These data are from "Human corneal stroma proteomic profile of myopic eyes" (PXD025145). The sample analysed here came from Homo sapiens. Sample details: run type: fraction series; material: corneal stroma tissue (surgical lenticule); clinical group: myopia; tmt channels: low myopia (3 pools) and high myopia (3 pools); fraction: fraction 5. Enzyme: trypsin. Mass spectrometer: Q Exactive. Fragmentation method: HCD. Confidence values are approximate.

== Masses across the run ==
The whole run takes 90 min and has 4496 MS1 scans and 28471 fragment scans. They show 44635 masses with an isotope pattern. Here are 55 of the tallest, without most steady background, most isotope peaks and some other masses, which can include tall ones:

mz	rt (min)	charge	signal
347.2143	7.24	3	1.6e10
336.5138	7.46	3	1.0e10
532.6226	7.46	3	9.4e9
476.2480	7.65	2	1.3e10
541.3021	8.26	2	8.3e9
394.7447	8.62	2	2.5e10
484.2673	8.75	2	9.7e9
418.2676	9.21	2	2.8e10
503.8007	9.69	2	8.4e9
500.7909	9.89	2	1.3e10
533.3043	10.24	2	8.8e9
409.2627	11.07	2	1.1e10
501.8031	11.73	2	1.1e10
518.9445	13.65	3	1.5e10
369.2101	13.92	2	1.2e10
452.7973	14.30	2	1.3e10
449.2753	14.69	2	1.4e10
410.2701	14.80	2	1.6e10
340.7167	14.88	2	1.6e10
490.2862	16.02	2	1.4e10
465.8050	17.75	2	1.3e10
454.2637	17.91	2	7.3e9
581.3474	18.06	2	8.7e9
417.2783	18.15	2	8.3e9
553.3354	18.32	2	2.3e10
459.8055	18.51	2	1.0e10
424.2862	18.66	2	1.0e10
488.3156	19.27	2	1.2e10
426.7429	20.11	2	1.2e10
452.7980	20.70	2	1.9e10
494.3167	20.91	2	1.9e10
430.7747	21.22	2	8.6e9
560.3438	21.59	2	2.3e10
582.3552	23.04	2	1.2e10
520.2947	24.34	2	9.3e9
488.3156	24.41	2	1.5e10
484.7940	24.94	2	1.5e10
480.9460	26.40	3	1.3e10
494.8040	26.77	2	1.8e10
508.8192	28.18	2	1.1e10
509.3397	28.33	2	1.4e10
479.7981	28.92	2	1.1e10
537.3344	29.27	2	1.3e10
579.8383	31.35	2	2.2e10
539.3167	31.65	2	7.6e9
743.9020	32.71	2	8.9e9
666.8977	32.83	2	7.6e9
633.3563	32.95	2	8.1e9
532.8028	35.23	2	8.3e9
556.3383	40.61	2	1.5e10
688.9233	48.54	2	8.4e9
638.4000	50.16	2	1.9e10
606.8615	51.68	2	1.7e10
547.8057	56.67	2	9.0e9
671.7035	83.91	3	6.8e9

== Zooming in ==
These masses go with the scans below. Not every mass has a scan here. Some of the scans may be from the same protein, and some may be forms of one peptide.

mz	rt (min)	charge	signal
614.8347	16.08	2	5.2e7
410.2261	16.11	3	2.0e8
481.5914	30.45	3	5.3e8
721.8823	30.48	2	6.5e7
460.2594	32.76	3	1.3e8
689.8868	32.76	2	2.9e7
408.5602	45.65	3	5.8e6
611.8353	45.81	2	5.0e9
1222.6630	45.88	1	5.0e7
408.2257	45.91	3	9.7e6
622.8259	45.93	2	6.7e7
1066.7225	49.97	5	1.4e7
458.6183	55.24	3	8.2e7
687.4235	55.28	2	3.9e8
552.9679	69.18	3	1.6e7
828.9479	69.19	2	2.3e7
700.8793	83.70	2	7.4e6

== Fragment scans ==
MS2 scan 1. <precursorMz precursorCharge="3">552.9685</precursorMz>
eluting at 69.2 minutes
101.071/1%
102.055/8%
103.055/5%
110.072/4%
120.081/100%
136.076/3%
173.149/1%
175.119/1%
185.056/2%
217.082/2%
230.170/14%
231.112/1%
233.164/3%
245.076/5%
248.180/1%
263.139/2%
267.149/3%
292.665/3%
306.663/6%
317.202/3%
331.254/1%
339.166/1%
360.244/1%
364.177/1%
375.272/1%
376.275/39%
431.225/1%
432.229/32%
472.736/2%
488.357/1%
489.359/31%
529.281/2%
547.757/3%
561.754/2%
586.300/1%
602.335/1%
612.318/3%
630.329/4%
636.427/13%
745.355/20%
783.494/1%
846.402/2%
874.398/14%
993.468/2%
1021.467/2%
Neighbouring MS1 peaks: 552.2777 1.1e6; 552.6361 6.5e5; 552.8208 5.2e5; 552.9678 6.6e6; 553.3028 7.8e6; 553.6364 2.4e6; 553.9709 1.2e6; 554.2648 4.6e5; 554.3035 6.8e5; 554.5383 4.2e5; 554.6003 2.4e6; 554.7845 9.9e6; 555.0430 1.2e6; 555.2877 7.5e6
ID: [+229.1629]-SDPTDEFFLK[+229.1629] (very high, 99%)
Protein: Collagen alpha-3(VI) chain (COL6A3, P12111)
Fragment matches: y1 at 376.275, y2 at 489.359, y3 at 636.427, y4 at 783.494, b1 at 317.202, b2 at 432.229, b3 at 529.281, b4 at 630.329, b5 at 745.355, b6 at 874.398, b7 at 1021.467, b4-H2O at 612.318, a4 at 602.335, a6 at 846.402, a7 at 993.468, int TD at 217.082, int DE at 245.076, immonium E at 102.055, immonium F at 120.081, whole tag at 230.170

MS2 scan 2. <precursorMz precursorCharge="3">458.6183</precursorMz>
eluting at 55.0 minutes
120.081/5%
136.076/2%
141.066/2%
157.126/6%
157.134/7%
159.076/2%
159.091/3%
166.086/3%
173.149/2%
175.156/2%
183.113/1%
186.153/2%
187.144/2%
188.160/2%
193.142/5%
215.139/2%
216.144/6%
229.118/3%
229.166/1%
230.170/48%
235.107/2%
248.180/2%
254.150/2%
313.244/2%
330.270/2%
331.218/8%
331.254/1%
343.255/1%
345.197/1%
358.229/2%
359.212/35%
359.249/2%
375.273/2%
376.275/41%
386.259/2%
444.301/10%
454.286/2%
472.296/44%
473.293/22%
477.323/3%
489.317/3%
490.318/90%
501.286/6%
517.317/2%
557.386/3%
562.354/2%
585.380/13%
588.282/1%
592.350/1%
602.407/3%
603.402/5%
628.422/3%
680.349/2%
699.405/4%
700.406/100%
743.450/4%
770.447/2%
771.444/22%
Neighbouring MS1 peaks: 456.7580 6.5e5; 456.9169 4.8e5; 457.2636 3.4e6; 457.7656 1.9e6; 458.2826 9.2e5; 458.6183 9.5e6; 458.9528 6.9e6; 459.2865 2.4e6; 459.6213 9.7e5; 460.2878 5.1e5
ID: [+229.1629]-Q[+0.9840]IIDAINK[+229.1629] (very high, 99%)
Protein: Collagen alpha-3(VI) chain (COL6A3, P12111)
Fragment matches: y1 at 376.275, y2 at 490.318, y3 at 603.402, b1 at 359.212, b2 at 472.296, b3 at 585.380, b4 at 700.406, b5 at 771.444, y1-NH3 at 359.249, y2-NH3 at 473.293, b2-H2O at 454.286, a1 at 331.218, a2 at 444.301, a3 at 557.386, a5 at 743.450, int ID at 229.118, whole tag at 230.170

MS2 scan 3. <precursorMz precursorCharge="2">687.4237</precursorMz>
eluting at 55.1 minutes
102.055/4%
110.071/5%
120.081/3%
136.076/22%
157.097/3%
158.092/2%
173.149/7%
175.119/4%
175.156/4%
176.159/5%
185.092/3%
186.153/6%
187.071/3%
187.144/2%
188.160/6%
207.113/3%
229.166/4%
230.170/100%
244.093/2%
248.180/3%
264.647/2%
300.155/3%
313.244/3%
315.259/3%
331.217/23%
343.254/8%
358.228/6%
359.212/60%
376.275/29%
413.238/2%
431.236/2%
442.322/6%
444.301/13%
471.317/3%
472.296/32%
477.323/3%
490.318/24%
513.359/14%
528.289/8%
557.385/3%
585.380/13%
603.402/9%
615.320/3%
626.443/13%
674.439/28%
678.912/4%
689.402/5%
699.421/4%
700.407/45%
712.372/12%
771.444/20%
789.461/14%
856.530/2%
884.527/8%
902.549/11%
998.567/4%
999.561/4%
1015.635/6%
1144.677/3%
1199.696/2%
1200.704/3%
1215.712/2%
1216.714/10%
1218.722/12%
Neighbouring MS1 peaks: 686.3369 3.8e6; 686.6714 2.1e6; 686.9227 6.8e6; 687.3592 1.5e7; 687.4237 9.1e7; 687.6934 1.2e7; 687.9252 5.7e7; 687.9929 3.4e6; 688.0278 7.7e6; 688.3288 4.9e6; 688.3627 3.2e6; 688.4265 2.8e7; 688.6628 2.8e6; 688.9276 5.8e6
The same neutral mass as scan 2, at another charge and at about the same time. Shared peaks include that scan's b1, b2, b3, b4, b5, y1, y2 and y3.
ID: [+229.1629]-Q[+0.9840]IIDAINK[+229.1629] (very high, 99%)
Protein: Collagen alpha-3(VI) chain (COL6A3, P12111)
Fragment matches: y1 at 376.275, y2 at 490.318, y3 at 603.402, y4 at 674.439, y5 at 789.461, y6 at 902.549, y7 at 1015.635, b1 at 359.212, b2 at 472.296, b3 at 585.380, b4 at 700.407, b5 at 771.444, b6 at 884.527, b7 at 998.567, a1 at 331.217, a2 at 444.301, a3 at 557.385, a6 at 856.530, precursor-NH3++ at 678.912, int DA at 187.071, int IDA at 300.155, int IIDA at 413.238, whole tag at 230.170

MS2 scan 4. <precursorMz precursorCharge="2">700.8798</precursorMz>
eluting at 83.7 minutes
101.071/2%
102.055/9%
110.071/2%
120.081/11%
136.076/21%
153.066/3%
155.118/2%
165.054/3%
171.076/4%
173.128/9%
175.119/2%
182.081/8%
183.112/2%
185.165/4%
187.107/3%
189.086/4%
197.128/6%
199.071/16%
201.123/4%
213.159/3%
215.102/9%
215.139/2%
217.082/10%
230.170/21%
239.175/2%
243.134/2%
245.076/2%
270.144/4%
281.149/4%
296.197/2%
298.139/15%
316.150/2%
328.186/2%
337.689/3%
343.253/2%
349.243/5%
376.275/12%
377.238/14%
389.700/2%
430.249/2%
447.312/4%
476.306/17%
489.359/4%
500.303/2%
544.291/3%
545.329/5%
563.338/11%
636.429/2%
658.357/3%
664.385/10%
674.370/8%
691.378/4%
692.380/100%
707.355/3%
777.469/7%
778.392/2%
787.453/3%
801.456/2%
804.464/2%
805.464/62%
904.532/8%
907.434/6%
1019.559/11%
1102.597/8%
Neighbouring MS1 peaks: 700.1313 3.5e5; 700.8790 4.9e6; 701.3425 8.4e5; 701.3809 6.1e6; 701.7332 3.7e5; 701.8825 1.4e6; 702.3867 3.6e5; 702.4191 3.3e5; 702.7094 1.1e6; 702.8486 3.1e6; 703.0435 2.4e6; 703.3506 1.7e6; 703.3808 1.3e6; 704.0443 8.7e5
ID: [+229.1629]-FVSEIVDTVY (very high, 99%)
Protein: Collagen alpha-3(VI) chain (COL6A3, P12111)
Fragment matches: y1 at 182.081, y2 at 281.149, b1 at 377.238, b2 at 476.306, b3 at 563.338, b4 at 692.380, b5 at 805.464, b6 at 904.532, b7 at 1019.559, y8-H2O at 907.434, b3-H2O at 545.329, b4-H2O at 674.370, b5-H2O at 787.453, b8-H2O at 1102.597, a1 at 349.243, a4 at 664.385, a5 at 777.469, int TV-CO at 173.128, int TV-H2O at 183.112, int IV-CO at 185.165, int VS at 187.107, int SE-CO at 189.086, int SE-H2O at 199.071, int TV at 201.123, int IV at 213.159, int VD at 215.102, int EI-CO at 215.139, int SE at 217.082, int EI at 243.134, int VSE-H2O at 298.139, int VSE at 316.150, int IVD at 328.186, immonium E at 102.055, immonium F at 120.081, immonium Y at 136.076, whole tag at 230.170

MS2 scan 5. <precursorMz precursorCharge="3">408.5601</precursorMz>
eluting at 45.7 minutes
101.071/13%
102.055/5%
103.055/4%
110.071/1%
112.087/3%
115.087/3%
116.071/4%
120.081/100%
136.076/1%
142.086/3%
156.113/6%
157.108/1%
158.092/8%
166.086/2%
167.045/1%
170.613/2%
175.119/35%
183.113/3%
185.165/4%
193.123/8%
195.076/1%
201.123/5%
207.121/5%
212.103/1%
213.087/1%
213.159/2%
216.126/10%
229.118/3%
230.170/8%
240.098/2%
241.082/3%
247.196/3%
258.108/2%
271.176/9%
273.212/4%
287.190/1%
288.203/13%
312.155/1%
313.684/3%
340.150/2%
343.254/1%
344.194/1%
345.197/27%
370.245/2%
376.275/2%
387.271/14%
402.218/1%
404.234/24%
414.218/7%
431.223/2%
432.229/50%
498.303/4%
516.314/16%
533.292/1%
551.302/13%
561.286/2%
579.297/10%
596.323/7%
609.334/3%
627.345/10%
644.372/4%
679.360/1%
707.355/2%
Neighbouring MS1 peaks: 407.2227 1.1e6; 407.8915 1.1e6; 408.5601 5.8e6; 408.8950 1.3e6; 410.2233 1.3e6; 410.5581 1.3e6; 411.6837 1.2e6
ID: [+229.1629]-DSFQEVLR picked at isotope +1 (very high, 99%)
Protein: Collagen alpha-3(VI) chain (COL6A3, P12111)
Fragment matches: y1 at 175.119, y2 at 288.203, y3 at 387.271, y4 at 516.314, y5 at 644.372, b1 at 345.197, b2 at 432.229, b3 at 579.297, b4 at 707.355, y1-H2O at 157.108, y1-NH3 at 158.092, y2-NH3 at 271.176, y3-NH3 at 370.245, y4-H2O at 498.303, y5-NH3 at 627.345, y5-H2O++ at 313.684, y7-NH3++ at 431.223, b2-H2O at 414.218, b3-H2O at 561.286, a2 at 404.234, a3 at 551.302, a4 at 679.360, precursor-H2O+++ at 402.218, int VL-CO at 185.165, int EV-CO at 201.123, int VL at 213.159, int EV at 229.118, int QE-H2O at 240.098, int QE at 258.108, immonium Q at 101.071, immonium E at 102.055, immonium R-NH3 at 112.087, immonium F at 120.081, whole tag at 230.170

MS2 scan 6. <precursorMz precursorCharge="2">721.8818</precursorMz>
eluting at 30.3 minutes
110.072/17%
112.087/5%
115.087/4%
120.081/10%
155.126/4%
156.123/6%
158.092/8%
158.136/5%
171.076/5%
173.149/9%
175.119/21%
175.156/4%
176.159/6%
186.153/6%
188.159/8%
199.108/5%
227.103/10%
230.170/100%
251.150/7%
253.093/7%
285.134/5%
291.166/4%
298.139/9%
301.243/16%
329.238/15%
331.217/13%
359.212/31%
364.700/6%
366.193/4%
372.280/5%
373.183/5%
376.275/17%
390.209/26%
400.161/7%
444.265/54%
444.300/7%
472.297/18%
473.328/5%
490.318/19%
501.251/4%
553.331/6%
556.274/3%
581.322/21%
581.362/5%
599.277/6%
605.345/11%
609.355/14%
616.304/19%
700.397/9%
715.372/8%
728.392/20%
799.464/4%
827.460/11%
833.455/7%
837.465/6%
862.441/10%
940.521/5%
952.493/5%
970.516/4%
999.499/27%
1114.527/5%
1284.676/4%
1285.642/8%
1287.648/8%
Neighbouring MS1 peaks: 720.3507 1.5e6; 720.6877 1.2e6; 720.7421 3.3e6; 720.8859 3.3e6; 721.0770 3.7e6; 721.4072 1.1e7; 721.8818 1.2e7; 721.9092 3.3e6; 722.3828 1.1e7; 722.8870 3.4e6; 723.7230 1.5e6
ID: [+229.1629]-VN[+0.9840]HFVPEAGSR (very high, 99%)
Protein: Collagen alpha-3(VI) chain (COL6A3, P12111)
Fragment matches: y1 at 175.119, y4 at 390.209, y6 at 616.304, y7 at 715.372, y8 at 862.441, y9 at 999.499, y10 at 1114.527, b1 at 329.238, b2 at 444.265, b3 at 581.322, b4 at 728.392, b5 at 827.460, y1-NH3 at 158.092, y4-NH3 at 373.183, y6-NH3 at 599.277, a1 at 301.243, a3 at 553.331, a4 at 700.397, a5 at 799.464, int PE-CO at 199.108, int PE at 227.103, int N[+0.9840]H at 253.093, int HF at 285.134, int PEA at 298.139, int N[+0.9840]HF at 400.161, immonium H at 110.072, immonium R-NH3 at 112.087, immonium F at 120.081, whole tag at 230.170

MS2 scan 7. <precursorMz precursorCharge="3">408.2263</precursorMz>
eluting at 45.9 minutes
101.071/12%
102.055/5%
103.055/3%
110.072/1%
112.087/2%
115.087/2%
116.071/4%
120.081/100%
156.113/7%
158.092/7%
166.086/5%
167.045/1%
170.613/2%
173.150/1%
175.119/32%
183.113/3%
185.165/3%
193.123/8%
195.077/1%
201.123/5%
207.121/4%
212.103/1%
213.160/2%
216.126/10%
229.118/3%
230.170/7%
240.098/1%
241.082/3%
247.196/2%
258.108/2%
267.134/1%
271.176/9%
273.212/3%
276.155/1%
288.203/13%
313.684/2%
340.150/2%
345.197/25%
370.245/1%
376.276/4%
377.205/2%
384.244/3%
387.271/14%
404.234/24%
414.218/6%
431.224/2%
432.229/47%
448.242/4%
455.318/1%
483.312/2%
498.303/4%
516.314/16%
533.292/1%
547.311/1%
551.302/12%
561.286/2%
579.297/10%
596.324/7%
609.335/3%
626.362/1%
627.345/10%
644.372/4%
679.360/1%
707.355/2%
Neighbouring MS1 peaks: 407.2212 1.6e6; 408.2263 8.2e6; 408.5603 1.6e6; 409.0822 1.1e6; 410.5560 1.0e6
ID: [+229.1629]-DSFQEVLR (very high, 99%)
Protein: Collagen alpha-3(VI) chain (COL6A3, P12111)
Fragment matches: y1 at 175.119, y2 at 288.203, y3 at 387.271, y4 at 516.314, y5 at 644.372, b1 at 345.197, b2 at 432.229, b3 at 579.297, b4 at 707.355, y1-NH3 at 158.092, y2-NH3 at 271.176, y3-NH3 at 370.245, y4-H2O at 498.303, y5-H2O at 626.362, y5-NH3 at 627.345, y5-H2O++ at 313.684, y7-NH3++ at 431.224, b2-H2O at 414.218, b3-H2O at 561.286, a2 at 404.234, a3 at 551.302, a4 at 679.360, int VL-CO at 185.165, int EV-CO at 201.123, int VL at 213.160, int EV at 229.118, int QE-H2O at 240.098, int QE at 258.108, immonium Q at 101.071, immonium E at 102.055, immonium R-NH3 at 112.087, immonium F at 120.081, whole tag at 230.170

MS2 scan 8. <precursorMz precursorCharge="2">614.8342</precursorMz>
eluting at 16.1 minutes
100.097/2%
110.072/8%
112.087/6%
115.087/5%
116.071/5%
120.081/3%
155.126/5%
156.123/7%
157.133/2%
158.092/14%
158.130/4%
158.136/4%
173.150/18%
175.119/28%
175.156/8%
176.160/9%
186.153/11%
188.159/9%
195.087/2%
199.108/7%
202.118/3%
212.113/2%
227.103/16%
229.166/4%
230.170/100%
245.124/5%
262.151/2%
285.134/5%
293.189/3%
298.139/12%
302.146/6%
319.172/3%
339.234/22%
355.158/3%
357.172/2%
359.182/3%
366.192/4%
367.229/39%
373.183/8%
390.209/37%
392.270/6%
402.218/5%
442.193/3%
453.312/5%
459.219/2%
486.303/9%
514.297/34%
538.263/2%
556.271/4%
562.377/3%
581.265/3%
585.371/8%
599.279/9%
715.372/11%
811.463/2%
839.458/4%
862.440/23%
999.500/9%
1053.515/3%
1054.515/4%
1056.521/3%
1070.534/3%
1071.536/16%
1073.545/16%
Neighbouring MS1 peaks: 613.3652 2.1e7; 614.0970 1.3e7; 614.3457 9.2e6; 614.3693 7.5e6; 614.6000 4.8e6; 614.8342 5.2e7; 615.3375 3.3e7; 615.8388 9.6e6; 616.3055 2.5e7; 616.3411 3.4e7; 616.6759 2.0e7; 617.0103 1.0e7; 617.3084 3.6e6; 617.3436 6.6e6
Against scan 6, the neutral mass is about 214.10 Da lighter. Recurring here: scan 6's y1, y4, y7 and y8. Moved by the same mass: that scan's b3 to 367.229 (b1 here), b4 to 514.297 (b2 here).
ID: [+229.1629]-HFVPEAGSR (very high, 99%)
Protein: Collagen alpha-3(VI) chain (COL6A3, P12111)
Fragment matches: y1 at 175.119, y2 at 262.151, y3 at 319.172, y4 at 390.209, y7 at 715.372, y8 at 862.440, b1 at 367.229, b2 at 514.297, b5 at 839.458, y1-NH3 at 158.092, y2-NH3 at 245.124, y3-NH3 at 302.146, y4-NH3 at 373.183, y6-NH3 at 599.279, a1 at 339.234, a2 at 486.303, a3 at 585.371, a5 at 811.463, int PE-CO at 199.108, int PE at 227.103, int PEA at 298.139, int PEAG at 355.158, int PEAGS at 442.193, immonium H at 110.072, immonium R-NH3 at 112.087, immonium F at 120.081, whole tag at 230.170

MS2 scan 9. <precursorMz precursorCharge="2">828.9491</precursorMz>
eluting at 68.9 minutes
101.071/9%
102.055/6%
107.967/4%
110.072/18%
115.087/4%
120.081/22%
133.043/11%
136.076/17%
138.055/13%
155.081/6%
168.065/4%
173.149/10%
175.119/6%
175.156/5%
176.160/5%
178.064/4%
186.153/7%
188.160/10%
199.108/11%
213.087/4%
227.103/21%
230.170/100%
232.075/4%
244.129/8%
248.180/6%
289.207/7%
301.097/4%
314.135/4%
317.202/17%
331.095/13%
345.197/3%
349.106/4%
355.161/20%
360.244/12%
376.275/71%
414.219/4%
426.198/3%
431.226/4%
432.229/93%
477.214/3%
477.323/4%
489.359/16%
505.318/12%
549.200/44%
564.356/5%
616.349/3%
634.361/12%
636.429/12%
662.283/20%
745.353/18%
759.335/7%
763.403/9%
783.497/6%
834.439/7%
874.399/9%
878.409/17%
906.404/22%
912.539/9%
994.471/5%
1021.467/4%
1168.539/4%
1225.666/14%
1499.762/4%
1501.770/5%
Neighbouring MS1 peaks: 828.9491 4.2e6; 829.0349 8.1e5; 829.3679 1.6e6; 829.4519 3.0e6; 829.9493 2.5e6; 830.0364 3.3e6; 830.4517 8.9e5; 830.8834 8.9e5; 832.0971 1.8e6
The same neutral mass as scan 1, in a different charge state and at about the same time. The peaks in common include scan 1's b2, b5, b6, b7, y1, y2, y3 and y4.
ID: [+229.1629]-SDPTDEFFLK[+229.1629] (very high, 99%)
Protein: Collagen alpha-3(VI) chain (COL6A3, P12111)
Fragment matches: y1 at 376.275, y2 at 489.359, y3 at 636.429, y4 at 783.497, y5 at 912.539, y8 at 1225.666, b1 at 317.202, b2 at 432.229, b5 at 745.353, b6 at 874.399, b7 at 1021.467, b8 at 1168.539, b2-H2O at 414.219, a1 at 289.207, int DPT at 314.135, immonium E at 102.055, immonium F at 120.081, whole tag at 230.170

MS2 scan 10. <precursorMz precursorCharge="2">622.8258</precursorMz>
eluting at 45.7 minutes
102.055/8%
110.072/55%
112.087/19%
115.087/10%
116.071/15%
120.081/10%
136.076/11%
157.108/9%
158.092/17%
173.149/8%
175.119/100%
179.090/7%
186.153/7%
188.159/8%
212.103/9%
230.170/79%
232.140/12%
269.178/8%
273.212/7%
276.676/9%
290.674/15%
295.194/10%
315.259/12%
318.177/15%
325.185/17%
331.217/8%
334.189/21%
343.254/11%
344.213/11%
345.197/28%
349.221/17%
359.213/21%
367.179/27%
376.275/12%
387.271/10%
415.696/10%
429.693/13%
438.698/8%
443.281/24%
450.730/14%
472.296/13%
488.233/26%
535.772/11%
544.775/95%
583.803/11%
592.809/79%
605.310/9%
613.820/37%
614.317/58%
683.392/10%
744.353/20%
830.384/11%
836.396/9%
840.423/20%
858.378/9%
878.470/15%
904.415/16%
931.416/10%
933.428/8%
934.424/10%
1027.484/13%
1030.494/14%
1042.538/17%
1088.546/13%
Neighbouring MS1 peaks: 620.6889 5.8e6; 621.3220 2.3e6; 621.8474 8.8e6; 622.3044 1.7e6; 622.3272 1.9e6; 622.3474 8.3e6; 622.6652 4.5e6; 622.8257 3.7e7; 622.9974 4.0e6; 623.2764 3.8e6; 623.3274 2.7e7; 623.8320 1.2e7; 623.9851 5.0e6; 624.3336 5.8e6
ID: unknown

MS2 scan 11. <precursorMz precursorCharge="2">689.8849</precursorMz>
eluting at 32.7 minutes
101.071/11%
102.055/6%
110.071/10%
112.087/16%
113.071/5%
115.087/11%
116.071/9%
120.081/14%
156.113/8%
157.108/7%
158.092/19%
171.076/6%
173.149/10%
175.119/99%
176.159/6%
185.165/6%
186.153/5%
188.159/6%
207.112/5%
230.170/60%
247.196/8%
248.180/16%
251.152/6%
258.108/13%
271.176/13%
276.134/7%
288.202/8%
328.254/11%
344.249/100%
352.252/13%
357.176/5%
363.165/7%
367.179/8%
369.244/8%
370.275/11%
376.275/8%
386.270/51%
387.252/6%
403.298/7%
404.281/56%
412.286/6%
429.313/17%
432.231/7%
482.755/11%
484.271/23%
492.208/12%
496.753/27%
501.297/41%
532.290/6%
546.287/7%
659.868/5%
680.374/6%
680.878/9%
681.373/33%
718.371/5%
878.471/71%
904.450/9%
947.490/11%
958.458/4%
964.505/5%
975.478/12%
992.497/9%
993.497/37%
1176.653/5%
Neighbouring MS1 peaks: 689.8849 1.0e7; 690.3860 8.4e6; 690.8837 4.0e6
Relative to scan 7, the neutral mass is about 156.10 Da heavier. Recurring here: that scan's y1 and y2. Moved by the same mass: scan 7's b1 to 501.297 (b2 here).
ID: [+229.1629]-RDSFQEVLR (very high, 99%)
Protein: Collagen alpha-3(VI) chain (COL6A3, P12111)
Fragment matches: y1 at 175.119, y2 at 288.202, y7 at 878.471, y8 at 993.497, b1 at 386.270, b2 at 501.297, b5++ at 432.231, b6 at 992.497, b6++ at 496.753, b7++ at 546.287, y1-H2O at 157.108, y1-NH3 at 158.092, y2-NH3 at 271.176, b2-NH3 at 484.271, b4-NH3 at 718.371, b6-NH3 at 975.478, a6 at 964.505, precursor-H2O++ at 680.878, precursor-NH3++ at 681.373, int QE at 258.108, int FQ at 276.134, int QEV at 357.176, int SFQ at 363.165, int SFQE at 492.208, immonium Q at 101.071, immonium E at 102.055, immonium R-NH3 at 112.087, immonium F at 120.081, whole tag at 230.170

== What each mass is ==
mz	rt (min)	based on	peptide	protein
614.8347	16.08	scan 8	[+229.1629]-HFVPEAGSR	COL6A3
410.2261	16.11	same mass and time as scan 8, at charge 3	[+229.1629]-HFVPEAGSR	COL6A3
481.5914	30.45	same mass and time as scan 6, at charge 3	[+229.1629]-VN[+0.9840]HFVPEAGSR	COL6A3
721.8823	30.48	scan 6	[+229.1629]-VN[+0.9840]HFVPEAGSR	COL6A3
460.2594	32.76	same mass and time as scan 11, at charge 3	[+229.1629]-RDSFQEVLR	COL6A3
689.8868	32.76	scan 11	[+229.1629]-RDSFQEVLR	COL6A3
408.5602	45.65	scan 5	[+229.1629]-DSFQEVLR picked at isotope +1	COL6A3
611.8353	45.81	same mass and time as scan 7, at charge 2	[+229.1629]-DSFQEVLR	COL6A3
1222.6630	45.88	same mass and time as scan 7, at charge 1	[+229.1629]-DSFQEVLR	COL6A3
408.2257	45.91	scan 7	[+229.1629]-DSFQEVLR	COL6A3
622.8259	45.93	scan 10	unlabelled	-
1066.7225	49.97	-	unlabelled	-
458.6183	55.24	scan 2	[+229.1629]-Q[+0.9840]IIDAINK[+229.1629]	COL6A3
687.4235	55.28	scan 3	[+229.1629]-Q[+0.9840]IIDAINK[+229.1629]	COL6A3
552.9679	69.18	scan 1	[+229.1629]-SDPTDEFFLK[+229.1629]	COL6A3
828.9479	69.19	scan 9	[+229.1629]-SDPTDEFFLK[+229.1629]	COL6A3
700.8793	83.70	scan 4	[+229.1629]-FVSEIVDTVY	COL6A3

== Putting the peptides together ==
- Scans 1, 2, 3, 4, 5, 6, 7, 8, 9 and 11: 7 peptides of Collagen alpha-3(VI) chain (COL6A3, P12111). These scans cover residues 1652-1670, 1685-1694, 1701-1708 and 1728-1738 of its 3177 residues.